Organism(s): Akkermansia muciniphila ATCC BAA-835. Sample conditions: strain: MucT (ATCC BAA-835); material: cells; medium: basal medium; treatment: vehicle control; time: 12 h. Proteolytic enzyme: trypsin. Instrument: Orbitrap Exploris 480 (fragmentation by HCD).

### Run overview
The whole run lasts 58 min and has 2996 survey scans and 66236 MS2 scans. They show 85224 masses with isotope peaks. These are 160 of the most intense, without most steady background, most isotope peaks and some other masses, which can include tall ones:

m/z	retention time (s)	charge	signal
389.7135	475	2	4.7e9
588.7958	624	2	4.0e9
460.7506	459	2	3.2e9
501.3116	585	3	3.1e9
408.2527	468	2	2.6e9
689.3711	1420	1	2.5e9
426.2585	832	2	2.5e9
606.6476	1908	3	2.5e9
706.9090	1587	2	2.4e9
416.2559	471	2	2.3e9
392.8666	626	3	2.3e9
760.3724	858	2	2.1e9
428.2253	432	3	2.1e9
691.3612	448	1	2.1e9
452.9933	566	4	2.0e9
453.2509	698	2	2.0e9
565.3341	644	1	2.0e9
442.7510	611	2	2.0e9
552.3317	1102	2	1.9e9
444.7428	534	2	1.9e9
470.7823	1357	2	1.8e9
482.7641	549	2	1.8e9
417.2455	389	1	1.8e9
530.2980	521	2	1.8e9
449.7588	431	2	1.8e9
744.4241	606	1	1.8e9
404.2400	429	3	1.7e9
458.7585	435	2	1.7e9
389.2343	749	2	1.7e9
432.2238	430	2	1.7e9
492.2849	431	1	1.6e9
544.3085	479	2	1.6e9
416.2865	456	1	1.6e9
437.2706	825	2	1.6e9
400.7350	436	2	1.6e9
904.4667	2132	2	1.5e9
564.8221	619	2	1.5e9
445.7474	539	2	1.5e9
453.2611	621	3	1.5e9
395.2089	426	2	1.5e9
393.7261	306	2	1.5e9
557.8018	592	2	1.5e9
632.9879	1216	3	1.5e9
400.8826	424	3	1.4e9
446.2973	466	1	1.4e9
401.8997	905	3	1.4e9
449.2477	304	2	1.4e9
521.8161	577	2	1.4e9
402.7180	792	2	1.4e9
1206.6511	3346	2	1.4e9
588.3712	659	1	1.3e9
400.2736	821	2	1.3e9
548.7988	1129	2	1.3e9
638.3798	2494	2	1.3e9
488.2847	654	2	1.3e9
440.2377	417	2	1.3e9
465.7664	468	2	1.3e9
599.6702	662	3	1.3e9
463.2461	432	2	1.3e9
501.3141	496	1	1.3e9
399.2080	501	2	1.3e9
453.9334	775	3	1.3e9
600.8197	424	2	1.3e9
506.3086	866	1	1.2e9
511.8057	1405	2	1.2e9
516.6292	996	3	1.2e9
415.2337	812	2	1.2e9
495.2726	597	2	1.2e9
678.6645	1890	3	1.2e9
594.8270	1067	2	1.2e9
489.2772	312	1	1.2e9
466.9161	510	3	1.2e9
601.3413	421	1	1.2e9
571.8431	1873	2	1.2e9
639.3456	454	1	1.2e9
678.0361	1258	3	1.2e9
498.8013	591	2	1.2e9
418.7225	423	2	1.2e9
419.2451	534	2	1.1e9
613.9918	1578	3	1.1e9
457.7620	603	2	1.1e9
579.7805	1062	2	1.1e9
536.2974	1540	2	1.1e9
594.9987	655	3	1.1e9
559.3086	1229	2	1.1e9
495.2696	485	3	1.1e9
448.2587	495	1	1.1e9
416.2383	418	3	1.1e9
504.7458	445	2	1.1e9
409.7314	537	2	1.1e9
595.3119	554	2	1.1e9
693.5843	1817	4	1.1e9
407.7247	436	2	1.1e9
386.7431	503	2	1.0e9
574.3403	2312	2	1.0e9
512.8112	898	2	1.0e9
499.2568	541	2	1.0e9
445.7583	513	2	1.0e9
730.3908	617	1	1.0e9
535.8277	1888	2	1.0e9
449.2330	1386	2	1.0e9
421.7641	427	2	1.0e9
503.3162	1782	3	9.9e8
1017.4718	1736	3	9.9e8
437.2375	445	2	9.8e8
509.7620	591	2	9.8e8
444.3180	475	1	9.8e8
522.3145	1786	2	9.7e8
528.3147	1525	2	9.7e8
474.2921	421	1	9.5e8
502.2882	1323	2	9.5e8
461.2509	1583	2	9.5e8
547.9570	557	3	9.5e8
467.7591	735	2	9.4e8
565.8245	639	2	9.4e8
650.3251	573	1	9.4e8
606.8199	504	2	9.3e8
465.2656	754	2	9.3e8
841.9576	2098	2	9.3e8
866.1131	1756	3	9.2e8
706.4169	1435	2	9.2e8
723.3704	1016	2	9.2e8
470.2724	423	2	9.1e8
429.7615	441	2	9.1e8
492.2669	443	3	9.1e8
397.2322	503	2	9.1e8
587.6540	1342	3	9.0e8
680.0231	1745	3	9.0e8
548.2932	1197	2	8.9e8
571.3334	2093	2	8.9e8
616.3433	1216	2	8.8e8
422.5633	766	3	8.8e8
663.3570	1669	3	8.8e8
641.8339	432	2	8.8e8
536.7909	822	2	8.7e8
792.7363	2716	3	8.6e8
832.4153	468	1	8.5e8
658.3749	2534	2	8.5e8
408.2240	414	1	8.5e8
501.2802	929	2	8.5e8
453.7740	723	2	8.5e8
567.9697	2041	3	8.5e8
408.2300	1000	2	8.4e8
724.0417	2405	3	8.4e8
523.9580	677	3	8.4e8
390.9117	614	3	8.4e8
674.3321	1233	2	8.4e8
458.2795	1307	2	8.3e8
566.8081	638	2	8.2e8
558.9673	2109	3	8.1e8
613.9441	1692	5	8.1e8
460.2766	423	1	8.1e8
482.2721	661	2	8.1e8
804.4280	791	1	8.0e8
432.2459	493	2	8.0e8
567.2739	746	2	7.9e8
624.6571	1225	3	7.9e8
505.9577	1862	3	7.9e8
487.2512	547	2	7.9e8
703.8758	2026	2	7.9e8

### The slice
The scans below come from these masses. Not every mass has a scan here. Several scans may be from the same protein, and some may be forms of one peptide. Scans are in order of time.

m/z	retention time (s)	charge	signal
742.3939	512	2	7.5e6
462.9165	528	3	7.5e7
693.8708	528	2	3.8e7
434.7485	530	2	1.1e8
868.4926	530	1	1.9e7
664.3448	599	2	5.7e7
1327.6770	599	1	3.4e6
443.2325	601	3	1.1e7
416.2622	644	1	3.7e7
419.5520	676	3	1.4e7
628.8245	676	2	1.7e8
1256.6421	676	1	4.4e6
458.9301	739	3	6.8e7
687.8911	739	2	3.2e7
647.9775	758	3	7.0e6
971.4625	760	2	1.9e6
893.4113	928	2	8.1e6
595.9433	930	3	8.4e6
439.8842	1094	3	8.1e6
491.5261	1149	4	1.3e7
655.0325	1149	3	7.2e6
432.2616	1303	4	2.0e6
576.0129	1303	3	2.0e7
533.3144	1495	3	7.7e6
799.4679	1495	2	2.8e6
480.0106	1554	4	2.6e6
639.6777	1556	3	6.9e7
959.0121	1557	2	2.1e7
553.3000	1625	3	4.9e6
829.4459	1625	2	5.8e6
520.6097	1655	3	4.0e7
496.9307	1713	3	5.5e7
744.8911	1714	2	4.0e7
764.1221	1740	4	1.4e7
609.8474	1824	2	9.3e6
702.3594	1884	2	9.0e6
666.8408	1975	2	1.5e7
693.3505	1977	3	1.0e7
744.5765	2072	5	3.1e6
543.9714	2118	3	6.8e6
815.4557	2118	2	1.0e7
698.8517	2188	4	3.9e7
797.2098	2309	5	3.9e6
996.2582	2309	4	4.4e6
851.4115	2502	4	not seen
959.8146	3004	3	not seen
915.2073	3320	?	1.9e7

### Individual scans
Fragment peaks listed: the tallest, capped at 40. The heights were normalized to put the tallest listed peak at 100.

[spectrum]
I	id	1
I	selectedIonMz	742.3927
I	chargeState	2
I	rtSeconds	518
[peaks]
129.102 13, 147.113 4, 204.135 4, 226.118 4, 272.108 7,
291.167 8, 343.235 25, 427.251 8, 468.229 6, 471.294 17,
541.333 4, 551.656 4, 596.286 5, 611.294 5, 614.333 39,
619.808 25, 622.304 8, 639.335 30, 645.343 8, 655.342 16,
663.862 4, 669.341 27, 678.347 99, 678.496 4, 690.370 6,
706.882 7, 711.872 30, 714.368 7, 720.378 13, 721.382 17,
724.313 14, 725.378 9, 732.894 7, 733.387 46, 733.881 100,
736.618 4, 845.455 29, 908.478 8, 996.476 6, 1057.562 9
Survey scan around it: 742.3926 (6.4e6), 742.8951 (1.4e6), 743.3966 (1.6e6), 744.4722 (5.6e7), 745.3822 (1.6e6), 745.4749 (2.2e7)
Top hit: RNRPDTVC[Propionamide]PQVK, fairly confident
From: Branched-chain-amino-acid aminotransferase (ilvE, B2UQ25)
Peak assignments:
129.102 → y1-18
147.113 → y1
226.118 → internal-PQ
272.108 → internal-C[Propionamide]P
427.251 → b3
471.294 → y4
611.294 → b10-17^2
619.808 → b10^2
622.304 → b5-17
639.335 → b5
645.343 → y5
655.342 → y11-18^2
669.341 → b11^2
733.387 → precursor-18^2
733.881 → precursor-17^2
845.455 → y7
996.476 → b8-17

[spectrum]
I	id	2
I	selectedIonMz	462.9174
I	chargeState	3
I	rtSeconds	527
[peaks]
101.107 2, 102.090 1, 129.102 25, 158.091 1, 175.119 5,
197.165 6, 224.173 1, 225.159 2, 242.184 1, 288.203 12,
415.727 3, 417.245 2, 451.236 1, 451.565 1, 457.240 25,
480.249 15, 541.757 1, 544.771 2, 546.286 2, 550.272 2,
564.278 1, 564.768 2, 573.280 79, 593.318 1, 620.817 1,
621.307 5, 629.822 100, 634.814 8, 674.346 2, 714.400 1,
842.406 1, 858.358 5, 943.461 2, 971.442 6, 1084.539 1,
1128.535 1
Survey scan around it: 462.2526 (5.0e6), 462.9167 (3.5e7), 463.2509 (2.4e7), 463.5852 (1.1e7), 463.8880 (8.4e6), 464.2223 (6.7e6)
Top hit: KLGEERQEELR, confident
From: Translation initiation factor IF-2 (infB, B2UQQ3)
Peak assignments:
101.107 → a1
158.091 → y1-17
175.119 → y1
224.173 → b2-18
225.159 → b2-17
242.184 → b2
288.203 → y2
415.727 → y6^2
417.245 → y3
457.240 → precursor-17^3
480.249 → y7^2
541.757 → b9-17^2
544.771 → y8^2
546.286 → y4
550.272 → b9^2
564.278 → y9-18^2
564.768 → y9-17^2
573.280 → y9^2
620.817 → y10-18^2
621.307 → y10-17^2
629.822 → y10^2
674.346 → y5
1128.535 → y9-17

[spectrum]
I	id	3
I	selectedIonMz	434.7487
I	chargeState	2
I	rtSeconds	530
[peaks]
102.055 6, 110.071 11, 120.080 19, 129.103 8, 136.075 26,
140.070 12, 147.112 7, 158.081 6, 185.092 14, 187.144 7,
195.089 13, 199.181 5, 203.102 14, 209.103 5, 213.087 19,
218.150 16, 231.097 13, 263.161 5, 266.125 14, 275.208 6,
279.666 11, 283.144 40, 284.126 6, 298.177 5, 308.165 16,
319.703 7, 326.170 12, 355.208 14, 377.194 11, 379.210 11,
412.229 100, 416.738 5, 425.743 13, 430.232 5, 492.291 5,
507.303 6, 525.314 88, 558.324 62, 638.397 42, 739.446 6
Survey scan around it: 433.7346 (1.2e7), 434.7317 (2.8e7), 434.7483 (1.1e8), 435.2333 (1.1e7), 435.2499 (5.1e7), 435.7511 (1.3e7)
Top hit: ETIIGHAK, confident
From: Translation initiation factor IF-2 (infB, B2UQQ3)
Peak assignments:
102.055 → a1
110.071 → immonium H
129.103 → y1-18
147.112 → y1
195.089 → internal-GH
203.102 → a2
209.103 → internal-HA
213.087 → b2-18
218.150 → y2
231.097 → b2
263.161 → y5^2
266.125 → internal-GHA
319.703 → y6^2
355.208 → y3
379.210 → internal-IGHA
412.229 → y4
425.743 → precursor-18^2
525.314 → y5
638.397 → y6
739.446 → y7

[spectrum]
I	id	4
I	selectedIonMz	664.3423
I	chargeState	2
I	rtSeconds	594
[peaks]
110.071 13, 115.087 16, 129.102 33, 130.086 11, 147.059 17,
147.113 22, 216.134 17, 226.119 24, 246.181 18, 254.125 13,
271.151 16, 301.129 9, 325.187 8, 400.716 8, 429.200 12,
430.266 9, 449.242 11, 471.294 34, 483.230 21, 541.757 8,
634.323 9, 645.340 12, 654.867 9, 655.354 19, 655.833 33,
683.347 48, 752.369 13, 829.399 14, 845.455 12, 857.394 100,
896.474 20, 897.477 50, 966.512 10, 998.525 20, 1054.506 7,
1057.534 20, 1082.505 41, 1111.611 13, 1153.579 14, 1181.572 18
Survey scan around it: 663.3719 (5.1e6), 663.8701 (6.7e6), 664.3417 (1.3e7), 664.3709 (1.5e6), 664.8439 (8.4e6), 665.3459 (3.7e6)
Relative to scan 1, the neutral mass is about 156.10 Da lighter. Shared peaks include that scan's y1, y4, y5 and y7. Shifted by that mass, divided by the ion's charge: that scan's b3 to 271.151 (b2 here), b5 to 483.230 (b4 here), b10^2 to 541.757 (b9^2 here).
Top hit: NRPDTVC[Propionamide]PQVK, fairly confident
From: Branched-chain-amino-acid aminotransferase (ilvE, B2UQ25)
Peak assignments:
129.102 → y1-18
130.086 → y1-17
147.113 → y1
226.119 → internal-PQ
246.181 → y2
254.125 → b2-17
271.151 → b2
325.187 → internal-PQV
429.200 → b7^2
471.294 → y4
483.230 → b4
541.757 → b9^2
645.340 → y5
655.354 → a6
655.833 → precursor-17^2
683.347 → b6
829.399 → a7
845.455 → y7
857.394 → b7
1054.506 → a9
1057.534 → y9
1082.505 → b9
1153.579 → a10
1181.572 → b10

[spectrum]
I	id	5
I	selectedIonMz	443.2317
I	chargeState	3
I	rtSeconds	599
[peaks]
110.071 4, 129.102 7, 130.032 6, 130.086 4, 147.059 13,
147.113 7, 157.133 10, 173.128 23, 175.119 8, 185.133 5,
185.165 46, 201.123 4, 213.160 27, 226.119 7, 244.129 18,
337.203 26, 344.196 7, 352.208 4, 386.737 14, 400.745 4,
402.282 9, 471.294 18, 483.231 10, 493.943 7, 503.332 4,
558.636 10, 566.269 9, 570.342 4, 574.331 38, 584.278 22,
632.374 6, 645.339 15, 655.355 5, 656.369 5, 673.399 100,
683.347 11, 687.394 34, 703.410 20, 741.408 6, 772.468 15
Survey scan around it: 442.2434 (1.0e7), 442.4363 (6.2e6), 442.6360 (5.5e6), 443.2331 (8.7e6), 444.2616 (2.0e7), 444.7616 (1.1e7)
The same neutral mass as scan 4, in a different charge state and at about the same time. Recurring here: that scan's b4, b6, y1, y4 and y5.
Top hit: NRPDTVC[Propionamide]PQVK, fairly confident
From: Branched-chain-amino-acid aminotransferase (ilvE, B2UQ25)
Peak assignments:
129.102 → y1-18
130.086 → y1-17
147.113 → y1
471.294 → y4
483.231 → b4
566.269 → b5-18
584.278 → b5
645.339 → y5
655.355 → a6
683.347 → b6

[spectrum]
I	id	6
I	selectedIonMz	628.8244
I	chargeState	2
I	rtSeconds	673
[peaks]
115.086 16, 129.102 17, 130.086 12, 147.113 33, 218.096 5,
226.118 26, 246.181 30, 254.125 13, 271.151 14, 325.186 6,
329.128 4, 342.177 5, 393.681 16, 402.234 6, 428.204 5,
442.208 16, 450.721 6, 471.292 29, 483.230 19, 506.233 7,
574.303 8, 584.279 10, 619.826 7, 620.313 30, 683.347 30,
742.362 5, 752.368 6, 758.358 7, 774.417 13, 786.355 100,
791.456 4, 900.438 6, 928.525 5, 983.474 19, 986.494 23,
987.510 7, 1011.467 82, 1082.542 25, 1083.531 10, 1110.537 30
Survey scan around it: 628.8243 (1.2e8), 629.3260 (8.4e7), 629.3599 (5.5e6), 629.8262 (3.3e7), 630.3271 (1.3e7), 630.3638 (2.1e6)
Against scan 4, this peptide measures about 71.04 Da lighter. Recurring here: that scan's b2, b4, b6, y1, y2 and y4. Moved by the same mass, divided by the ion's charge: that scan's b7 to 786.355, b7^2 to 393.681, b9 to 1011.467, b9^2 to 506.233, b10 to 1110.537.
Top hit: NRPDTVCPQVK, confident
From: Branched-chain-amino-acid aminotransferase (ilvE, B2UQ25)
Peak assignments:
129.102 → y1-18
130.086 → y1-17
147.113 → y1
226.118 → internal-PQ
246.181 → y2
254.125 → b2-17
271.151 → b2
325.186 → internal-PQV
329.128 → internal-CPQ
342.177 → b6^2
393.681 → b7^2
442.208 → b8^2
471.292 → y4
483.230 → b4
506.233 → b9^2
574.303 → y5
584.279 → b5
620.313 → precursor-17^2
683.347 → b6
758.358 → a7
774.417 → y7
786.355 → b7
983.474 → a9
986.494 → y9
1011.467 → b9
1082.542 → a10
1110.537 → b10

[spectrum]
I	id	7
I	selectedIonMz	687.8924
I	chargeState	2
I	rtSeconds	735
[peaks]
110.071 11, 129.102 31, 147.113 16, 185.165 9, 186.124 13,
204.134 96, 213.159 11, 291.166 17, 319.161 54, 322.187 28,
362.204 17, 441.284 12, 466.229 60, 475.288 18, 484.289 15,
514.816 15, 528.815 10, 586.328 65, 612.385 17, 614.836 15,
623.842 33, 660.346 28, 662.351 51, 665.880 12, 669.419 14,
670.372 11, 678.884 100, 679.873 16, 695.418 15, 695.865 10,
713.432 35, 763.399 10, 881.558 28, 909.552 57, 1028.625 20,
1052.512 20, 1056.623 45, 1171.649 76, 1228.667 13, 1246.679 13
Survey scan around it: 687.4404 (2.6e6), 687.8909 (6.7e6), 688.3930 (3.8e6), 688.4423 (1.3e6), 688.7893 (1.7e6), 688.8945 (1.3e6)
Top hit: VIRDKTPVFDGK, confident
From: Translation initiation factor IF-2 (infB, B2UQQ3)
Peak assignments:
129.102 → y1-18
147.113 → y1
185.165 → a2
186.124 → y2-18
204.134 → y2
213.159 → b2
319.161 → y3
466.229 → y4
484.289 → b4
528.815 → b9^2
586.328 → b10^2
612.385 → b5
614.836 → b11^2
662.351 → y6
678.884 → precursor-18^2
695.418 → b6-18
713.432 → b6
763.399 → y7
881.558 → a8
909.552 → b8
1028.625 → a9
1056.623 → b9
1171.649 → b10
1228.667 → b11

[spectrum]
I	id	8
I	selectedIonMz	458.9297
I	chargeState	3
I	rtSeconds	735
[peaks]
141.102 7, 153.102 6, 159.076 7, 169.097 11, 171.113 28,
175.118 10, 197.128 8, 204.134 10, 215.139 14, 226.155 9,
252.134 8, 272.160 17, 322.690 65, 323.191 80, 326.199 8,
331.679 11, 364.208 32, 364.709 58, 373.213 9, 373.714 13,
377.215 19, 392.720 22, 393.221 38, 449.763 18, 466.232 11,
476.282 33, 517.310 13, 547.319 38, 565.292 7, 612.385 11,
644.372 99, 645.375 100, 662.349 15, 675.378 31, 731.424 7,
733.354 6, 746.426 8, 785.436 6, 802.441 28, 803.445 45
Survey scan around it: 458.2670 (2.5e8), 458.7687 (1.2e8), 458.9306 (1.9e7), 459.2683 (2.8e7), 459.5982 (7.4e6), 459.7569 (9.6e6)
Same neutral mass as scan 7, in a different charge state and at about the same time. Recurring here: that scan's b5, y2, y4 and y6.
Top hit: VIRDKTPVFDGK, fairly confident
From: Translation initiation factor IF-2 (infB, B2UQQ3)
Peak assignments:
204.134 → y2
331.679 → y6^2
466.232 → y4
565.292 → y5
612.385 → b5
662.349 → y6
Likely co-fragmented peptide: IGTPAVTTR, 2+, precursor 458.27. Ions: b2 171.113, y1 175.118, b3 272.160, y3 377.215, y4 476.282, y5 547.319, y6 644.372, y8 802.441

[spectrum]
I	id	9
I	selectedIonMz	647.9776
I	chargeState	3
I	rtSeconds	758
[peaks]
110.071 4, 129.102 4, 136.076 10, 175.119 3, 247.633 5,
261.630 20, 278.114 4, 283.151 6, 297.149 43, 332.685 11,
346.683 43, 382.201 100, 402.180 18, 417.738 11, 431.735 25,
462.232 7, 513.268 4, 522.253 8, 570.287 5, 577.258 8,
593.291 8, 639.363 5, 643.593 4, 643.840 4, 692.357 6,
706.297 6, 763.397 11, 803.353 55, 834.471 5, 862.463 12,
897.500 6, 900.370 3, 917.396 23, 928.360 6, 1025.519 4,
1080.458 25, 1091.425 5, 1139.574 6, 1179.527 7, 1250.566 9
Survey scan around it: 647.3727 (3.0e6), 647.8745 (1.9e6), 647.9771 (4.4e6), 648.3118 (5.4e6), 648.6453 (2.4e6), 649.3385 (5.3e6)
Top hit: RNGGHAVAVYNPEDETGR, confident
From: Haloacid dehalogenase-like hydrolase (Amuc_0680, B2UPY2)
Peak assignments:
110.071 → immonium H
136.076 → immonium Y
175.119 → y1
261.630 → b5^2
278.114 → internal-YN
297.149 → b6^2
346.683 → b7^2
382.201 → b8^2
402.180 → y7^2
431.735 → b9^2
462.232 → y4
513.268 → b10^2
522.253 → b5
570.287 → b11^2
577.258 → y5
593.291 → b6
692.357 → b7
706.297 → y6
763.397 → b8
803.353 → y7
834.471 → a9
862.463 → b9
900.370 → y8-17
917.396 → y8
1025.519 → b10
1080.458 → y9
1139.574 → b11
1179.527 → y10
1250.566 → y11

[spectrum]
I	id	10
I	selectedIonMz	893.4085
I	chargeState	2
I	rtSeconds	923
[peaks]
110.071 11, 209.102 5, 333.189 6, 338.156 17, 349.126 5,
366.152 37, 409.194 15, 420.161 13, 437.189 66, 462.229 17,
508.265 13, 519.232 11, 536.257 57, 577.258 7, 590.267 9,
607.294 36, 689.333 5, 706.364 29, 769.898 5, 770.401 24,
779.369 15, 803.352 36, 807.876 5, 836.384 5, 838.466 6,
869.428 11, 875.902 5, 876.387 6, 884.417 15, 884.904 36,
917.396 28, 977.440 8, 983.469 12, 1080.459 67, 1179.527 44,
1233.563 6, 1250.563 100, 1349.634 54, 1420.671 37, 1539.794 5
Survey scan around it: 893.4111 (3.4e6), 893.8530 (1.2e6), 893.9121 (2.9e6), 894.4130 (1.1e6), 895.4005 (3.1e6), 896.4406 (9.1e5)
Against scan 9, the neutral mass is about 156.11 Da lighter. Shared peaks include that scan's y4, y5, y7, y8, y9, y10 and y11. Moved by the same mass: scan 9's b5 to 366.152 (b4 here), b6 to 437.189 (b5 here), b7 to 536.257 (b6 here), b8 to 607.294 (b7 here), b9 to 706.364 (b8 here).
Top hit: NGGHAVAVYNPEDETGR, confident
From: Haloacid dehalogenase-like hydrolase (Amuc_0680, B2UPY2)
Peak assignments:
110.071 → immonium H
209.102 → internal-HA
333.189 → y3
338.156 → a4
349.126 → b4-17
366.152 → b4
409.194 → a5
420.161 → b5-17
437.189 → b5
462.229 → y4
508.265 → a6
519.232 → b6-17
536.257 → b6
577.258 → y5
590.267 → y10^2
607.294 → b7
689.333 → b8-17
706.364 → b8
779.369 → y14^2
803.352 → y7
807.876 → y15^2
836.384 → y16^2
869.428 → b9
884.904 → precursor-17^2
917.396 → y8
983.469 → b10
1080.459 → y9
1179.527 → y10
1250.563 → y11
1349.634 → y12
1420.671 → y13

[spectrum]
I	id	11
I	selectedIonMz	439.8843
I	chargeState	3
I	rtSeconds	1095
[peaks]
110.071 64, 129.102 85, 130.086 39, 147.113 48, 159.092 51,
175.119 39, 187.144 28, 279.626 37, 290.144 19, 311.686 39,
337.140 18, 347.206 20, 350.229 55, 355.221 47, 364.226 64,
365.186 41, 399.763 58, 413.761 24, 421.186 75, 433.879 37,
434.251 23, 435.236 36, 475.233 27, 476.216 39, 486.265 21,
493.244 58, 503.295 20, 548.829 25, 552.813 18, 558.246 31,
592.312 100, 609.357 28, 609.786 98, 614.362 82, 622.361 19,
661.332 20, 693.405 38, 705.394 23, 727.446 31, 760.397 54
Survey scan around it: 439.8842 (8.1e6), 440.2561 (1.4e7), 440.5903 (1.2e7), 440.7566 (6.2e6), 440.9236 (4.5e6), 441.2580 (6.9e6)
Top hit: VFRLEDHMDR, confident
From: Branched-chain-amino-acid aminotransferase (ilvE, B2UQ25)
Peak assignments:
110.071 → immonium H
175.119 → y1
279.626 → y4^2
290.144 → y2
337.140 → y5^2
421.186 → y3
433.879 → precursor-18^3
558.246 → y4
609.786 → y9^2
760.397 → b6
Likely co-fragmented peptide: TLRDKLVQSMK, 3+, precursor 440.26. Ions: y1 147.113, y3 365.186, b4 486.265, y4 493.244, y5 592.312, b5 614.362, y6 705.394, b6 727.446

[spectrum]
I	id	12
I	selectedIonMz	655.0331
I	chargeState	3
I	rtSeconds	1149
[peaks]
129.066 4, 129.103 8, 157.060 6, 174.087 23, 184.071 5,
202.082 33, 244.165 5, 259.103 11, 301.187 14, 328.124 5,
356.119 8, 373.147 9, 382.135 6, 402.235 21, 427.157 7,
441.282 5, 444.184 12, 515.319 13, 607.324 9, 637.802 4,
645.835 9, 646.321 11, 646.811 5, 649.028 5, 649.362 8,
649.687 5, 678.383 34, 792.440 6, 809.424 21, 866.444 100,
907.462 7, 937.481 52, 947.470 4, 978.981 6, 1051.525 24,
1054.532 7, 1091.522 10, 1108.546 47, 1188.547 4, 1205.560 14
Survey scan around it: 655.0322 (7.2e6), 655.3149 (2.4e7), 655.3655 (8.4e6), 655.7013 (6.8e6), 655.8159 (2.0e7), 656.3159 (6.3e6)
Compared with scan 7, this peptide measures about 588.31 Da heavier. Moved by the same mass: that scan's y2 to 792.440 (y7 here), y3 to 907.462 (y8 here), y4 to 1054.532 (y9 here).
Top hit: VIRDKTPVFDGKMSTLR, fairly confident
From: Translation initiation factor IF-2 (infB, B2UQQ3)
Peak assignments:
607.324 → y5
649.028 → precursor-18^3
649.362 → precursor-17^3
792.440 → y7
907.462 → y8
1054.532 → y9
Likely co-fragmented peptide: NSGNAGMYITGPK, 2+, precursor 655.31. Ions: b2 202.082, y2 244.165, b3 259.103, y3 301.187, b4 373.147, y4 402.235, b5 444.184, y5 515.319, y6 678.383, y7 809.424, y8 866.444, y9 937.481, y10 1051.525, y11 1108.546

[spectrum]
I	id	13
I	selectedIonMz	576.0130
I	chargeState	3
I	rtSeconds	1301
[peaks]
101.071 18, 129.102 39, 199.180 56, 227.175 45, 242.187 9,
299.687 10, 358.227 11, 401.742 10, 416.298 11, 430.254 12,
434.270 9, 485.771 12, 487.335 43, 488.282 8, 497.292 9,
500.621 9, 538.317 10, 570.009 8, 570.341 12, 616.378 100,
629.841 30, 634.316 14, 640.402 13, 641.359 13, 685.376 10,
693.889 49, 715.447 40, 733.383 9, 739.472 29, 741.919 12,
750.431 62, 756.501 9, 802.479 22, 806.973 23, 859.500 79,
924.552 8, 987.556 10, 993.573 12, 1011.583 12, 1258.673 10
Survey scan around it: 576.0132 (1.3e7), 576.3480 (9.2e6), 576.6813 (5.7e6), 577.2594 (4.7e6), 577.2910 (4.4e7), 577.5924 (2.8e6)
Top hit: ILLKGDVQGSVEAIRK, confident
From: Translation initiation factor IF-2 (infB, B2UQQ3)
Peak assignments:
101.071 → immonium Q
129.102 → y1-18
199.180 → a2
227.175 → b2
242.187 → internal-LK
299.687 → y5-18^2
358.227 → y6^2
401.742 → y7^2
416.298 → y3
430.254 → y8^2
434.270 → b8^2
485.771 → y9-17^2
487.335 → y4
497.292 → b10-18^2
500.621 → y14^3
538.317 → y15^3
570.009 → precursor-18^3
570.341 → precursor-17^3
616.378 → y5
629.841 → y12^2
640.402 → b6
685.376 → y13-17^2
693.889 → y13^2
715.447 → y6
739.472 → b7
741.919 → y14-17^2
750.431 → y14^2
802.479 → y7
806.973 → y15^2
859.500 → y8
924.552 → b9
987.556 → y9
993.573 → b10-18
1011.583 → b10
1258.673 → y12

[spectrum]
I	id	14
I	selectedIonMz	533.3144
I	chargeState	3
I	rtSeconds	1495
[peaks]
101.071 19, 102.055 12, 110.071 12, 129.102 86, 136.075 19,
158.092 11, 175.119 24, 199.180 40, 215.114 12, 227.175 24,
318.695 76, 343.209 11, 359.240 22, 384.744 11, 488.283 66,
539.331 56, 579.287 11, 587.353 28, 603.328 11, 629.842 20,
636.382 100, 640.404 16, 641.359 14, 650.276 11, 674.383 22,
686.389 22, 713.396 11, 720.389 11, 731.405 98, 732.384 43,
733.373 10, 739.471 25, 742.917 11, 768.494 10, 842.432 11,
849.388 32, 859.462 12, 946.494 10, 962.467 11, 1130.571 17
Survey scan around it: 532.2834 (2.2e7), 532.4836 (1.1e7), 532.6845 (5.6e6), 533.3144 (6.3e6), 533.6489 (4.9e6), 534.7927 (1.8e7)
Against scan 13, this peptide measures about 128.10 Da lighter. The peaks in common include that scan's b2, b6 and b7. Moved by the same mass: that scan's y4 to 359.240 (y3 here), y5 to 488.283 (y4 here), y6 to 587.353 (y5 here), y7 to 674.383 (y6 here), y8 to 731.405 (y7 here).
Top hit: ILLKGDVQGSVEAIR, confident
From: Translation initiation factor IF-2 (infB, B2UQQ3)
Peak assignments:
101.071 → immonium Q
102.055 → immonium E
158.092 → y1-17
175.119 → y1
199.180 → a2
227.175 → b2
359.240 → y3
488.283 → y4
587.353 → y5
629.842 → y12^2
640.404 → b6
674.383 → y6
686.389 → y13^2
713.396 → y7-18
731.405 → y7
739.471 → b7
842.432 → y8-17
859.462 → y8
1130.571 → y11
Likely co-fragmented peptide: WKGAEGGYLPPVPAR, 3+, precursor 533.29. Ions: y3 343.209, y5 539.331, y6 636.382, b8 849.388, b9 962.467

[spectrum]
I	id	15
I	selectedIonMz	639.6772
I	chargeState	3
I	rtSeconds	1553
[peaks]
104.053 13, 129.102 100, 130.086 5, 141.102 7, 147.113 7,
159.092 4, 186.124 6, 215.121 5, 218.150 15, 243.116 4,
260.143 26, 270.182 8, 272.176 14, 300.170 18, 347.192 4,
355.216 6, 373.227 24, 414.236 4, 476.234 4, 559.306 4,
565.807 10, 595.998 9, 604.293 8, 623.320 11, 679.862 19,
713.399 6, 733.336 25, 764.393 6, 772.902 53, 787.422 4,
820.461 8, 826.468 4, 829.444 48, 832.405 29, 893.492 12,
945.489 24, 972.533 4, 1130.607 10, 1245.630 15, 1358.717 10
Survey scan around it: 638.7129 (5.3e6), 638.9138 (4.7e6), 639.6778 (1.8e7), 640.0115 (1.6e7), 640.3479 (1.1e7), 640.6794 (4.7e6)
Top hit: MKIWLDGKLVEQEEAK, confident
From: Branched-chain-amino-acid aminotransferase (ilvE, B2UQ25)
Peak assignments:
104.053 → immonium M
129.102 → y1-18
130.086 → y1-17
147.113 → y1
159.092 → immonium W
186.124 → internal-GK
218.150 → y2
243.116 → b2-17
260.143 → b2
272.176 → internal-IW-28
300.170 → internal-IW
347.192 → y3
355.216 → b3-18
373.227 → b3
414.236 → internal-LDGK
476.234 → y4
559.306 → b4
565.807 → y10^2
595.998 → y15^3
604.293 → y5
623.320 → y11^2
679.862 → y12^2
733.336 → y6
764.393 → y13-17^2
772.902 → y13^2
787.422 → b6
829.444 → y14^2
832.405 → y7
893.492 → y15^2
945.489 → y8
972.533 → b8
1130.607 → y10
1245.630 → y11
1358.717 → y12

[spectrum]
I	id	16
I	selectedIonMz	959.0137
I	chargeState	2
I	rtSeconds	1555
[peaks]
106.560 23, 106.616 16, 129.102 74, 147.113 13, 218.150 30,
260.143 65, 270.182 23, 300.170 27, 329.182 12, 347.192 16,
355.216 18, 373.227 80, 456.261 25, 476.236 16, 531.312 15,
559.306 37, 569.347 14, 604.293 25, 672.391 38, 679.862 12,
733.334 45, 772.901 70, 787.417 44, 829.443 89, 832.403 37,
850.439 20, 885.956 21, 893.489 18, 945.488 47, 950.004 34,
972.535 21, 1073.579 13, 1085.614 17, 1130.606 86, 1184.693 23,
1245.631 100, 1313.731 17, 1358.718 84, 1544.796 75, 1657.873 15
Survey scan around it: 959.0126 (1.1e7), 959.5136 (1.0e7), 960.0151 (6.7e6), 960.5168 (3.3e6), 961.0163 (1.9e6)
The same neutral mass as scan 15, at another charge and at about the same time. The peaks in common include that scan's y8, y10, y11, y12, y12^2, y13^2, y14^2 and y15^2.
Top hit: MKIWLDGKLVEQEEAK, confident
From: Branched-chain-amino-acid aminotransferase (ilvE, B2UQ25)
Peak assignments:
129.102 → y1-18
147.113 → y1
218.150 → y2
260.143 → b2
300.170 → internal-IW
329.182 → y3-18
347.192 → y3
355.216 → b3-18
373.227 → b3
476.236 → y4
531.312 → a4
559.306 → b4
604.293 → y5
672.391 → b5
679.862 → y12^2
733.334 → y6
772.901 → y13^2
787.417 → b6
829.443 → y14^2
832.403 → y7
850.439 → b14^2
885.956 → b15^2
893.489 → y15^2
945.488 → y8
950.004 → precursor-18^2
972.535 → b8
1073.579 → y9
1085.614 → b9
1130.606 → y10
1184.693 → b10
1245.631 → y11
1313.731 → b11
1358.718 → y12
1544.796 → y13
1657.873 → y14

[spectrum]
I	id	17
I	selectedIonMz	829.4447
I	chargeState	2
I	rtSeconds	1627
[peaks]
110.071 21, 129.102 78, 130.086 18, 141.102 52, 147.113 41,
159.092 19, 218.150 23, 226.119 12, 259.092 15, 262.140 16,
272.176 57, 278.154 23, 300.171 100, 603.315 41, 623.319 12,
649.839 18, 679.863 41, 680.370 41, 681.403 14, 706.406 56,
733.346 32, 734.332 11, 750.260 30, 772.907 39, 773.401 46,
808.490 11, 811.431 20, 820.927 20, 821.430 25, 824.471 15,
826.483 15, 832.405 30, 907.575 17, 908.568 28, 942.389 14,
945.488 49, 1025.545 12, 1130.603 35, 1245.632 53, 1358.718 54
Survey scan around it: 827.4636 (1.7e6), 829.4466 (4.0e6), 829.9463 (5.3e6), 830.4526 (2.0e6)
Against scan 15, this peptide measures about 259.13 Da lighter. Shared peaks include that scan's y7, y8, y10, y11, y11^2, y12, y12^2 and y13^2. Moved by the same mass: that scan's b4 to 300.171 (b2 here).
Top hit: IWLDGKLVEQEEAK, confident
From: Branched-chain-amino-acid aminotransferase (ilvE, B2UQ25)
Peak assignments:
129.102 → y1-18
130.086 → y1-17
147.113 → y1
159.092 → immonium W
218.150 → y2
259.092 → internal-EE
272.176 → a2
300.171 → b2
623.319 → y11^2
679.863 → y12^2
680.370 → y12^2 isotope
772.907 → y13^2
773.401 → y13^2 isotope
820.927 → precursor-17^2
821.430 → precursor-17^2 isotope
826.483 → b7
832.405 → y7
945.488 → y8
1130.603 → y10
1245.632 → y11
1358.718 → y12

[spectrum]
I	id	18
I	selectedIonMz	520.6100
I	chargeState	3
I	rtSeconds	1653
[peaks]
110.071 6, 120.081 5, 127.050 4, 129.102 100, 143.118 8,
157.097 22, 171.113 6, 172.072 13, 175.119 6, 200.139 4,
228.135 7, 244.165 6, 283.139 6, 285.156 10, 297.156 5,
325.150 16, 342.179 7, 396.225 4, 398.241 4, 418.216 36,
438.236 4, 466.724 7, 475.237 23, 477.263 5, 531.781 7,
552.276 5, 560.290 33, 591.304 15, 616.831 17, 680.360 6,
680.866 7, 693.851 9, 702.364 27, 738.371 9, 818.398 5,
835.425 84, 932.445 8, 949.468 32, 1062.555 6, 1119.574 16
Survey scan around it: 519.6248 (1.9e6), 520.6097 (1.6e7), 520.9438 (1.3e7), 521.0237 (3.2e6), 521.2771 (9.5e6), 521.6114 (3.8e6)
Top hit: GVGNLGLNPFNC[Propionamide]KR, leaning
From: Branched-chain-amino-acid aminotransferase (ilvE, B2UQ25), if the peptide is right
Peak assignments:
120.081 → immonium F
129.102 → a2
143.118 → internal-LG-28
157.097 → b2
171.113 → internal-LG
172.072 → internal-GN
175.119 → y1
200.139 → internal-NL-28
228.135 → internal-NL
285.156 → internal-GNL
342.179 → internal-GNLG
398.241 → internal-NLGL
418.216 → y6^2
466.724 → y7-17^2
475.237 → y7^2
477.263 → y3
531.781 → y8^2
560.290 → y9^2
591.304 → y4
616.831 → y10^2
693.851 → y12-17^2
702.364 → y12^2
738.371 → y5
818.398 → y6-17
835.425 → y6
932.445 → y7-17
949.468 → y7
1062.555 → y8
1119.574 → y9

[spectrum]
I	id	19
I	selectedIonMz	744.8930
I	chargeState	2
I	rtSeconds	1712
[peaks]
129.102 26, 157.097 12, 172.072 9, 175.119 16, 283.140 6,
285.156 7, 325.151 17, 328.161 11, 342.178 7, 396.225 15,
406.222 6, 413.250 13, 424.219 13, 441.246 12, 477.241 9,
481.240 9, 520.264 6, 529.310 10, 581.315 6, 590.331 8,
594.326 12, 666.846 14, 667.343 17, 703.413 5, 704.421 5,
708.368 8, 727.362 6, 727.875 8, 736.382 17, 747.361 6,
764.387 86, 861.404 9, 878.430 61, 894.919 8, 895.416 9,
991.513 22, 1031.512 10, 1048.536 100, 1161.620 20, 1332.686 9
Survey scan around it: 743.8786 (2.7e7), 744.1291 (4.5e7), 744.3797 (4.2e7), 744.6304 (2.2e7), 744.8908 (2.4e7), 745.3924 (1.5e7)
Top hit: GVGNLGLNPFNCKR, confident
From: Branched-chain-amino-acid aminotransferase (ilvE, B2UQ25)
Peak assignments:
129.102 → a2
157.097 → b2
172.072 → internal-GN
175.119 → y1
285.156 → internal-GNL
328.161 → b4
342.178 → internal-GNLG
406.222 → y3
413.250 → a5
424.219 → b5-17
441.246 → b5
481.240 → b6-17
520.264 → y4
581.315 → y10^2
594.326 → b7-17
666.846 → y12^2
667.343 → y12^2 isotope
708.368 → b8-17
736.382 → precursor-17^2
747.361 → y6-17
764.387 → y6
861.404 → y7-17
878.430 → y7
991.513 → y8
1031.512 → y9-17
1048.536 → y9
1161.620 → y10
1332.686 → y12

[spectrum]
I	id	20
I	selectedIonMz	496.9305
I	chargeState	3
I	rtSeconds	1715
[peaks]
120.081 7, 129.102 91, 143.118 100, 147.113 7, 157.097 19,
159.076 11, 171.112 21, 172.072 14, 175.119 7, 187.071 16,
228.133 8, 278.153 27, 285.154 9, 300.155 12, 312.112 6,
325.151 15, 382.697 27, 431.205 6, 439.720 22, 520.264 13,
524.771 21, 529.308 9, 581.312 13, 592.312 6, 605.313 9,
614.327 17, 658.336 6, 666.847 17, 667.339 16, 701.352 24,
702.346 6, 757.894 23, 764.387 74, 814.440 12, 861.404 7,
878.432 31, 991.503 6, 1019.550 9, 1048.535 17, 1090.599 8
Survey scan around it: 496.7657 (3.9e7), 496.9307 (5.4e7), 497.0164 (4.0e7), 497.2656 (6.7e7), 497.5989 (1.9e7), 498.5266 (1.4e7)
Same neutral mass as scan 19, in a different charge state and at about the same time. The peaks in common include that scan's y1, y4, y6, y7, y8, y9, y10^2 and y12^2.
Top hit: GVGNLGLNPFNCKR, confident
From: Branched-chain-amino-acid aminotransferase (ilvE, B2UQ25)
Peak assignments:
120.081 → immonium F
129.102 → a2
143.118 → internal-LG-28
157.097 → b2
171.112 → internal-LG
172.072 → internal-GN
175.119 → y1
228.133 → internal-NL
285.154 → internal-GNL
382.697 → y6^2
431.205 → y7-17^2
439.720 → y7^2
520.264 → y4
524.771 → y9^2
581.312 → y10^2
658.336 → y12-17^2
666.847 → y12^2
667.339 → y5
764.387 → y6
861.404 → y7-17
878.432 → y7
991.503 → y8
1048.535 → y9

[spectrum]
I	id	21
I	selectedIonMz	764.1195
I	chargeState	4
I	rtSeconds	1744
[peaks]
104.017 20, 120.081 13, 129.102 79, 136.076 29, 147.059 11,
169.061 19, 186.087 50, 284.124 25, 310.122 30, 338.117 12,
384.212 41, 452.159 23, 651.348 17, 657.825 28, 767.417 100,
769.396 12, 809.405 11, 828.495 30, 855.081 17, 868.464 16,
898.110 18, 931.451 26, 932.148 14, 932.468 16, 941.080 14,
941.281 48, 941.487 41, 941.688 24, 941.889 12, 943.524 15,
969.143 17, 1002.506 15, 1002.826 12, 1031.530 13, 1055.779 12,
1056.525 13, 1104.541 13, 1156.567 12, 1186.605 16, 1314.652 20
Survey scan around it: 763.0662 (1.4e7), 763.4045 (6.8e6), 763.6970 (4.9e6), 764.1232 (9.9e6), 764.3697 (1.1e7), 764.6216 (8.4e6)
Top hit: C[Propionamide]YNLASNSDRVNFIAPADYTPGSHLTR, tentative
From: Haloacid dehalogenase-like hydrolase (Amuc_0680, B2UPY2), if the peptide is right
Peak assignments:
120.081 → immonium F
136.076 → immonium Y
147.059 → a1
284.124 → internal-PAD
310.122 → a2
338.117 → b2
384.212 → y7^2
452.159 → b3
657.825 → y12^2
767.417 → y7
868.464 → y8
1031.530 → y9
1314.652 → y12

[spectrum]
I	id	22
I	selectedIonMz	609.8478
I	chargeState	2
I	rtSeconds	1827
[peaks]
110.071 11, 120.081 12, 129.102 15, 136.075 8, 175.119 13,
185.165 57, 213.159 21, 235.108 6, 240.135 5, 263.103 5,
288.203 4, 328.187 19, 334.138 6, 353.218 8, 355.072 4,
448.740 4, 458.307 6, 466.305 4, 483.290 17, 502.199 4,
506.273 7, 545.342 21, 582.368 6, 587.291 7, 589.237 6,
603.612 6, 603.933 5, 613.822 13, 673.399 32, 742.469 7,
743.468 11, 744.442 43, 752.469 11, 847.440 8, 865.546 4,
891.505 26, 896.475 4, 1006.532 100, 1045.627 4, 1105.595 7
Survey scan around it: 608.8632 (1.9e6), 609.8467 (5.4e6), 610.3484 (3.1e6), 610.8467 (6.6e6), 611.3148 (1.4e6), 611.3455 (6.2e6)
Top hit: LVDFAQSAVLR, confident
From: von Willebrand factor type A (Amuc_1164, B2URA4)
Peak assignments:
120.081 → immonium F
175.119 → y1
185.165 → a2
213.159 → b2
235.108 → internal-DF-28
263.103 → internal-DF
288.203 → y2
328.187 → b3
334.138 → internal-DFA
458.307 → y4
545.342 → y5
673.399 → y6
744.442 → y7
891.505 → y8
1006.532 → y9
1105.595 → y10

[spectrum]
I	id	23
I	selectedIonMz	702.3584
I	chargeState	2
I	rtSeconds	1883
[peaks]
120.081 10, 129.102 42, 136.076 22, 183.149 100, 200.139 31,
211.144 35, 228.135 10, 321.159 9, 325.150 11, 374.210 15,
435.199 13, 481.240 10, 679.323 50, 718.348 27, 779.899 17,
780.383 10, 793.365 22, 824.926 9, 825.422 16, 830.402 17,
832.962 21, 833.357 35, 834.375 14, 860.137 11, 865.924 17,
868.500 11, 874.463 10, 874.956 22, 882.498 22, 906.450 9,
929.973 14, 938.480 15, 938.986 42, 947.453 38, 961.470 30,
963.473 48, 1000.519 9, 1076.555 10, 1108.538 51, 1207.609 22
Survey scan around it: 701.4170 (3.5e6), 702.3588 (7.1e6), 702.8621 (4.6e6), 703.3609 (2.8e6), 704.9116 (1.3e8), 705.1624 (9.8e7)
Against scan 20, the neutral mass is about 85.07 Da lighter. Shifted by that mass: that scan's y4 to 435.199 (y3 here), y6 to 679.323 (y5 here), y7 to 793.365 (y6 here), y8 to 906.450 (y7 here), y9 to 963.473 (y8 here).
Top hit: GVGNLGLNPFNC[Propionamide]K, leaning
From: Branched-chain-amino-acid aminotransferase (ilvE, B2UQ25), if the peptide is right
Peak assignments:
120.081 → immonium F
129.102 → a2
321.159 → y2
435.199 → y3
481.240 → b6-17
679.323 → y5
793.365 → y6
906.450 → y7
963.473 → y8
1076.555 → y9

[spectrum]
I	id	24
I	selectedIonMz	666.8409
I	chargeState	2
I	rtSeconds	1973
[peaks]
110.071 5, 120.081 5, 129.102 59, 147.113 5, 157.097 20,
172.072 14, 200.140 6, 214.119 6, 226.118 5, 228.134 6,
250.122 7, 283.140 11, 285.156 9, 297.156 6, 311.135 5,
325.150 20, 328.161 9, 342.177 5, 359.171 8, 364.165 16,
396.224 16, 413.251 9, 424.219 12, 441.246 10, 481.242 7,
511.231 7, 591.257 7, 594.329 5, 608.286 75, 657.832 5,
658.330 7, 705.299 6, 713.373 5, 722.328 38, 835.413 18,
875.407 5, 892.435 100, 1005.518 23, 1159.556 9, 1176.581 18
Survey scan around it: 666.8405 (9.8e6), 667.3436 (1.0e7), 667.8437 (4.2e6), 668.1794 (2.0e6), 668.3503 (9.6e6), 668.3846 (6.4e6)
Against scan 20, this peptide measures about 156.10 Da lighter. The peaks in common include scan 20's b2. Shifted by that mass: scan 20's y4 to 364.165 (y3 here), y5 to 511.231 (y4 here), y6 to 608.286 (y5 here), y7 to 722.328 (y6 here), y8 to 835.413 (y7 here).
Top hit: GVGNLGLNPFNCK, confident
From: Branched-chain-amino-acid aminotransferase (ilvE, B2UQ25)
Peak assignments:
120.081 → immonium F
129.102 → a2
147.113 → y1
157.097 → b2
172.072 → internal-GN
200.140 → internal-NL-28
214.119 → b3
228.134 → internal-NL
250.122 → y2
285.156 → internal-GNL
311.135 → b4-17
328.161 → b4
342.177 → internal-GNLG
359.171 → internal-NPF
364.165 → y3
413.251 → a5
424.219 → b5-17
441.246 → b5
481.242 → b6-17
511.231 → y4
591.257 → y5-17
594.329 → b7-17
608.286 → y5
657.832 → precursor-18^2
658.330 → precursor-17^2
705.299 → y6-17
722.328 → y6
835.413 → y7
875.407 → y8-17
892.435 → y8
1005.518 → y9
1159.556 → y11-17
1176.581 → y11

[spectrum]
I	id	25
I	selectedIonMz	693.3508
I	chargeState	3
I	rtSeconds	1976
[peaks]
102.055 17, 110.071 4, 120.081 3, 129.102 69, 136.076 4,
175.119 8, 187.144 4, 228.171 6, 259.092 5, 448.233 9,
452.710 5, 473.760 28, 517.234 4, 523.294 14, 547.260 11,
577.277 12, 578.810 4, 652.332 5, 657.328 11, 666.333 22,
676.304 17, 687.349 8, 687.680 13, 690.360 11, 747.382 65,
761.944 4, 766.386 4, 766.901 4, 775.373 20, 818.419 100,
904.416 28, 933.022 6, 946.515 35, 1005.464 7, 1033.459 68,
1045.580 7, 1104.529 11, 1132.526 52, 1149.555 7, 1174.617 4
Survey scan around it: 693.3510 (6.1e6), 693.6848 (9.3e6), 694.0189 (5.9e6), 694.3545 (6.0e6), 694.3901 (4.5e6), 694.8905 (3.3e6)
Top hit: RFQDEVEEVKAGLECGIR, confident
From: Translation initiation factor IF-2 (infB, B2UQQ3)
Peak assignments:
102.055 → immonium E
120.081 → immonium F
175.119 → y1
228.171 → internal-VK
259.092 → internal-EE
448.233 → y4
452.710 → b7^2
473.760 → y9^2
517.234 → b8^2
523.294 → y10^2
547.260 → b4
577.277 → y5
578.810 → y11-18^2
652.332 → y12^2
657.328 → b11-18^2
666.333 → b11^2
676.304 → b5
687.349 → precursor-18^3
687.680 → precursor-17^3
690.360 → y6
747.382 → y7
766.386 → y14^2
775.373 → b6
818.419 → y8
904.416 → b7
946.515 → y9
1005.464 → a8
1033.459 → b8
1045.580 → y10
1104.529 → a9
1132.526 → b9
1174.617 → y11

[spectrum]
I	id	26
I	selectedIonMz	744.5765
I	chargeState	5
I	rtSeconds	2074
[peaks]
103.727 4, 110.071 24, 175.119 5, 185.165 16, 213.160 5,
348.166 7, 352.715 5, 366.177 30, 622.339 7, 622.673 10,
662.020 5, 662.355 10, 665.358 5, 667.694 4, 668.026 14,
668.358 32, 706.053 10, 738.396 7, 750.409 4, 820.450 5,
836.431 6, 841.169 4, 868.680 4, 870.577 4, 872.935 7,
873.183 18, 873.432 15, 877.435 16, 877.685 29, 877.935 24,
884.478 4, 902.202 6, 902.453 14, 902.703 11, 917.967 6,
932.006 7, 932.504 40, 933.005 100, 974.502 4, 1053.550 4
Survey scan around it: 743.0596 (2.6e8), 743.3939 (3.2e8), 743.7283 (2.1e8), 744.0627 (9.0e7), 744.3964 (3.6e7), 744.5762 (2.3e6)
Top hit: LVEQEEAKTSVFDHGTLYGDGIFEGIRFYNKR, fairly confident
From: Branched-chain-amino-acid aminotransferase (ilvE, B2UQ25)
Peak assignments:
110.071 → immonium H
175.119 → y1
185.165 → a2
213.160 → b2
665.358 → y10^2
750.409 → y12^2
836.431 → y14^2
877.435 → b16-18^2
877.935 → b16-18^2 isotope
917.967 → y15^2
974.502 → y16^2
1053.550 → y18^2

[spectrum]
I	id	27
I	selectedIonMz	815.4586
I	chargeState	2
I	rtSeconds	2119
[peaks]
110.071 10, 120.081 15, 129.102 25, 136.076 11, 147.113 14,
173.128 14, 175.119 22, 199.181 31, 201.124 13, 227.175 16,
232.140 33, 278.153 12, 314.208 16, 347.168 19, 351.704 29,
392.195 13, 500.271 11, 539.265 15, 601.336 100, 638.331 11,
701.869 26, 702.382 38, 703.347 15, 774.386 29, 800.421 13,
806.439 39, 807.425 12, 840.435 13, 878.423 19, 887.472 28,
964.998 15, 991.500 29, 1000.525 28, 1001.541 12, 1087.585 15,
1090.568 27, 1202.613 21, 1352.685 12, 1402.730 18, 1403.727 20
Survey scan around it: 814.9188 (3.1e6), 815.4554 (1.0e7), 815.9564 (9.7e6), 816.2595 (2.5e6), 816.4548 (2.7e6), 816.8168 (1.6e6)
Top hit: SLLDALSLDRVSNAR, fairly confident
From: Haloacid dehalogenase-like hydrolase (Amuc_0680, B2UPY2)
Peak assignments:
173.128 → a2
175.119 → y1
201.124 → b2
314.208 → b3
500.271 → b5
601.336 → y11^2
806.439 → precursor-18^2
1000.525 → y9-17
Likely co-fragmented peptide: MRNYEALIVFNMK, 2+, precursor 814.92. Ions: y1 147.113, y2 278.153, y3 392.195, y4 539.265, y5 638.331, b7 878.423, b8 991.500, b9 1090.568

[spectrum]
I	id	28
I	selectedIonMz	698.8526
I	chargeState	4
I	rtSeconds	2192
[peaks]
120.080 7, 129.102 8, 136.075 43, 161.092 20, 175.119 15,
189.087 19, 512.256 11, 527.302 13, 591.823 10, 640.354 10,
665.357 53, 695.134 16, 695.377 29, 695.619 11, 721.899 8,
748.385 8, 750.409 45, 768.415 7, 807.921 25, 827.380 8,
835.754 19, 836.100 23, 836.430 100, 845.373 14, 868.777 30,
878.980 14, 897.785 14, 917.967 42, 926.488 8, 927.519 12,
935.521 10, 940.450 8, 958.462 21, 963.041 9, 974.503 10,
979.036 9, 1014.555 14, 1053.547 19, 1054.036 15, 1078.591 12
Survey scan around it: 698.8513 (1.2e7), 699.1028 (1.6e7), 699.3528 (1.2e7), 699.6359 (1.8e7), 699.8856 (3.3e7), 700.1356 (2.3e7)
Against scan 26, this peptide measures about 926.46 Da lighter. Recurring here: that scan's y1, y10^2, y12^2, y14^2, y15^2, y16^2 and y18^2.
Top hit: TSVFDHGTLYGDGIFEGIRFYNKR, confident
From: Branched-chain-amino-acid aminotransferase (ilvE, B2UQ25)
Peak assignments:
120.080 → immonium F
136.075 → immonium Y
161.092 → a2
175.119 → y1
189.087 → b2
527.302 → y8^2
591.823 → y9^2
665.357 → y10^2
721.899 → y11^2
748.385 → y19^3
750.409 → y12^2
807.921 → y13^2
835.754 → y21^3
836.430 → y14^2
845.373 → b8
868.777 → y22^3
897.785 → y23^3
917.967 → y15^2
940.450 → b9-18
958.462 → b9
974.503 → y16^2
1053.547 → y18^2

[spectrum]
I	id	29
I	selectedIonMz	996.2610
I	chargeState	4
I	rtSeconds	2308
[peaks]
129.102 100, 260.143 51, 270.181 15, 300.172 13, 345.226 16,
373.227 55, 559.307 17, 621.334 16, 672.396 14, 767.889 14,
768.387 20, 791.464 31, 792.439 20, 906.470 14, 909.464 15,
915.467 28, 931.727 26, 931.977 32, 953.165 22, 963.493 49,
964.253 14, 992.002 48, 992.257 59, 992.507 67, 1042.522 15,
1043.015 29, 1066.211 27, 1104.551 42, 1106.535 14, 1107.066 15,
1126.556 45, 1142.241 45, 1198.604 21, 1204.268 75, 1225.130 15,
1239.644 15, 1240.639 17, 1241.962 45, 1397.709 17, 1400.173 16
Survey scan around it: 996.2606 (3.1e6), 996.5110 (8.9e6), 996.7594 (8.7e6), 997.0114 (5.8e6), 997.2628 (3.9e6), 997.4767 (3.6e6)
Against scan 16, the neutral mass is about 2065.00 Da heavier. Shared peaks include scan 16's b2, b3, b4 and b5.
Top hit: MKIWLDGKLVEQEEAKTSVFDHGTLYGDGIFEGIR, fairly confident
From: Branched-chain-amino-acid aminotransferase (ilvE, B2UQ25)
Peak assignments:
260.143 → b2
345.226 → y3
373.227 → b3
559.307 → b4
621.334 → y5
672.396 → b5
767.889 → y14^2
768.387 → y14^2 isotope
906.470 → y8
963.493 → y9
992.002 → y18^2
992.507 → y18^2 isotope
1042.522 → y19^2
1043.015 → y19^2 isotope
1126.556 → y10
1239.644 → y11
1240.639 → y11 isotope
1397.709 → y13

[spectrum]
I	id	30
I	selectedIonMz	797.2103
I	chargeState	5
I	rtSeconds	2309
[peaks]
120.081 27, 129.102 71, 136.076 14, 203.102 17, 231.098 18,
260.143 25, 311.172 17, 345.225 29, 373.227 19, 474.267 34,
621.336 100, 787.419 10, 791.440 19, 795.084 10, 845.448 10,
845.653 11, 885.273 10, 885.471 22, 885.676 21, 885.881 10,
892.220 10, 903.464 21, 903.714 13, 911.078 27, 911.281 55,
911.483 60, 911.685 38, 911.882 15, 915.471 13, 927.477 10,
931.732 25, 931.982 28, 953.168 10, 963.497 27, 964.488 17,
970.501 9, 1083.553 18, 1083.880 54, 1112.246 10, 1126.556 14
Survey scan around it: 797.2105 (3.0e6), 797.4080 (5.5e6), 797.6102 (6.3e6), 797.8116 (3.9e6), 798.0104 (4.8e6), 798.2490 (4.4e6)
Same neutral mass as scan 29, in a different charge state and at about the same time. Recurring here: scan 29's b2, b3, y3, y5, y9 and y10.
Top hit: MKIWLDGKLVEQEEAKTSVFDHGTLYGDGIFEGIR, fairly confident
From: Branched-chain-amino-acid aminotransferase (ilvE, B2UQ25)
Peak assignments:
120.081 → immonium F
136.076 → immonium Y
260.143 → b2
311.172 → y5^2
345.225 → y3
373.227 → b3
474.267 → y4
621.336 → y5
787.419 → b6
791.440 → y7
963.497 → y9
1126.556 → y10

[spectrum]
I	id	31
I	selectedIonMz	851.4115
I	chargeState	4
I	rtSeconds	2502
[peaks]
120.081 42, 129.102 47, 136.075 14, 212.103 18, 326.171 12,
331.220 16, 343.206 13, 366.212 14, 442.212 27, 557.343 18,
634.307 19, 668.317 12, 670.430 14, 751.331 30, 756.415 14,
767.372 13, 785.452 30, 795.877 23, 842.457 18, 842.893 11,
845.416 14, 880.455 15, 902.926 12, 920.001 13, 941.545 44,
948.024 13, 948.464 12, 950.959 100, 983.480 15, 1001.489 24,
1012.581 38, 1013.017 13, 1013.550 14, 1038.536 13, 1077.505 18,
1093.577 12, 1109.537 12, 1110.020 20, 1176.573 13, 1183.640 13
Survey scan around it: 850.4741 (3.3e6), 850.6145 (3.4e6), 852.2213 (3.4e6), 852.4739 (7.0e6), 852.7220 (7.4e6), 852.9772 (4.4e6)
Top hit: VGPGMPVEITGFSETPNVGDELVEMENERAAK, fairly confident
From: Translation initiation factor IF-2 (infB, B2UQQ3)
Peak assignments:
120.081 → immonium F
129.102 → a2
212.103 → internal-PN
326.171 → internal-PVE
442.212 → b5
634.307 → y17^3
767.372 → b8
795.877 → y14^2
845.416 → y15^2
880.455 → b9
948.464 → y8
950.959 → y17^2
1001.489 → y18^2
1038.536 → b11
1077.505 → y9
1109.537 → y20^2
1176.573 → y10
Likely co-fragmented peptide: KAITEALDAKLEEVQAQADKAAVAGVDLTLPAR, 4+, precursor 852.22. Ions: y5 557.343, y6 670.430, y7 785.452, y9 941.545, y10 1012.581

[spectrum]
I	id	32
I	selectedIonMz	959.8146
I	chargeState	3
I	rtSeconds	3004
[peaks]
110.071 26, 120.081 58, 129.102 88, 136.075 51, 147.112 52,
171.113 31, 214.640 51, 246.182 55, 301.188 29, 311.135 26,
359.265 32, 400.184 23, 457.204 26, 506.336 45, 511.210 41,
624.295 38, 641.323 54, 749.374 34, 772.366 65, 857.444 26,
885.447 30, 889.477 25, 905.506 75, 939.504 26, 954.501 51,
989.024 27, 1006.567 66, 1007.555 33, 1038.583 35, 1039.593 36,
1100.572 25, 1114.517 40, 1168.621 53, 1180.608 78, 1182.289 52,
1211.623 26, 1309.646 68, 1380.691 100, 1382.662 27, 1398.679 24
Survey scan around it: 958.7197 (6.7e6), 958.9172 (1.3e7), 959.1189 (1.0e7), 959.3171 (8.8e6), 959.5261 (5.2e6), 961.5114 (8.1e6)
Top hit: QGAAEALMLNDLGNVAEC[Propionamide]TGDNIFIVK, fairly confident
From: Branched-chain-amino-acid aminotransferase (ilvE, B2UQ25)
Peak assignments:
120.081 → immonium F
129.102 → y1-18
147.112 → y1
171.113 → internal-LG
246.182 → y2
311.135 → b4-17
359.265 → y3
400.184 → internal-NDLG
457.204 → b5
506.336 → y4
511.210 → b6-17
624.295 → b7-17
641.323 → b7
772.366 → b8
885.447 → b9
905.506 → y8
1006.567 → y9
1114.517 → b11
1180.608 → y10
1309.646 → y11
1380.691 → y12
1398.679 → b14

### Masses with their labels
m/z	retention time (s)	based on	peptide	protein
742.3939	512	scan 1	RNRPDTVC[Propionamide]PQVK	ilvE
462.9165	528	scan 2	KLGEERQEELR	infB
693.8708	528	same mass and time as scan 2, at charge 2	KLGEERQEELR	infB
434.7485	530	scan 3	ETIIGHAK	infB
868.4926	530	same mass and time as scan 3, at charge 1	ETIIGHAK	infB
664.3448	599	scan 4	NRPDTVC[Propionamide]PQVK	ilvE
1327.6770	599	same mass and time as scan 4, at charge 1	NRPDTVC[Propionamide]PQVK	ilvE
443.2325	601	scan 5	NRPDTVC[Propionamide]PQVK	ilvE
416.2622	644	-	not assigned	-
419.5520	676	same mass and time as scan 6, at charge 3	NRPDTVCPQVK	ilvE
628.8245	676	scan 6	NRPDTVCPQVK	ilvE
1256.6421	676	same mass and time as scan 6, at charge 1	NRPDTVCPQVK	ilvE
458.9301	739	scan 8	VIRDKTPVFDGK	infB
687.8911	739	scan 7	VIRDKTPVFDGK	infB
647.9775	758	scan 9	RNGGHAVAVYNPEDETGR	Haloacid dehalogenase-like hydrolase (B2UPY2)
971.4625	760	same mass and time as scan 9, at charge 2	RNGGHAVAVYNPEDETGR	Haloacid dehalogenase-like hydrolase (B2UPY2)
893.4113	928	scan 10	NGGHAVAVYNPEDETGR	Haloacid dehalogenase-like hydrolase (B2UPY2)
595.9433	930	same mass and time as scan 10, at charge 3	NGGHAVAVYNPEDETGR	Haloacid dehalogenase-like hydrolase (B2UPY2)
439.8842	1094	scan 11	VFRLEDHMDR	ilvE
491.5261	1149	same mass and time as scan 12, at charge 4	VIRDKTPVFDGKMSTLR	infB
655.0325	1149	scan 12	VIRDKTPVFDGKMSTLR	infB
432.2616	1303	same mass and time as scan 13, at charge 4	ILLKGDVQGSVEAIRK	infB
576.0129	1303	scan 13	ILLKGDVQGSVEAIRK	infB
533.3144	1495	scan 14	ILLKGDVQGSVEAIR	infB
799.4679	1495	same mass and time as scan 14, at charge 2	ILLKGDVQGSVEAIR	infB
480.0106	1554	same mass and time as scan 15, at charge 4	MKIWLDGKLVEQEEAK	ilvE
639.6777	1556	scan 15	MKIWLDGKLVEQEEAK	ilvE
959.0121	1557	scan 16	MKIWLDGKLVEQEEAK	ilvE
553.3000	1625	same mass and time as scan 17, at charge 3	IWLDGKLVEQEEAK	ilvE
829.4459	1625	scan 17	IWLDGKLVEQEEAK	ilvE
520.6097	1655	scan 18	GVGNLGLNPFNC[Propionamide]KR (uncertain)	ilvE, if the peptide is right
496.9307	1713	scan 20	GVGNLGLNPFNCKR	ilvE
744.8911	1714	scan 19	GVGNLGLNPFNCKR	ilvE
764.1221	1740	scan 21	C[Propionamide]YNLASNSDRVNFIAPADYTPGSHLTR (only a guess)	Haloacid dehalogenase-like hydrolase (B2UPY2), if the peptide is right
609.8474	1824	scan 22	LVDFAQSAVLR	von Willebrand factor type A (B2URA4)
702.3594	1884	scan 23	GVGNLGLNPFNC[Propionamide]K (uncertain)	ilvE, if the peptide is right
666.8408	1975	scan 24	GVGNLGLNPFNCK	ilvE
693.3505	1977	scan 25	RFQDEVEEVKAGLECGIR	infB
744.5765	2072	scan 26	LVEQEEAKTSVFDHGTLYGDGIFEGIRFYNKR	ilvE
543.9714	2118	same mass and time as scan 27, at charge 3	SLLDALSLDRVSNAR	Haloacid dehalogenase-like hydrolase (B2UPY2)
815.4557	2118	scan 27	SLLDALSLDRVSNAR	Haloacid dehalogenase-like hydrolase (B2UPY2)
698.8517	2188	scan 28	TSVFDHGTLYGDGIFEGIRFYNKR	ilvE
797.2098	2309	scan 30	MKIWLDGKLVEQEEAKTSVFDHGTLYGDGIFEGIR	ilvE
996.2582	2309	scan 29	MKIWLDGKLVEQEEAKTSVFDHGTLYGDGIFEGIR	ilvE
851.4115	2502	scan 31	VGPGMPVEITGFSETPNVGDELVEMENERAAK	infB
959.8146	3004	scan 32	QGAAEALMLNDLGNVAEC[Propionamide]TGDNIFIVK	ilvE
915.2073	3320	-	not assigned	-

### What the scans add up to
- Scans 1, 4, 5, 6, 11, 15, 16, 17, 19, 20, 24, 26, 28, 29, 30 and 32: 11 peptides of Branched-chain-amino-acid aminotransferase (ilvE, B2UQ25). These scans cover residues 1-50, 94-107, 138-149 and 166-192 of its 288 residues. Scans 18 and 23 may belong here too.
- Scans 2, 3, 7, 8, 12, 13, 14, 25 and 31: 8 peptides of Translation initiation factor IF-2 (infB, B2UQQ3). These scans cover residues 414-456, 486-501, 587-594 and 624-658 of its 683 residues.
- Scans 9, 10 and 27: 3 peptides of Haloacid dehalogenase-like hydrolase (Amuc_0680, B2UPY2). These scans cover residues 61-75 and 213-230 of its 294 residues. Scan 21 may belong here too.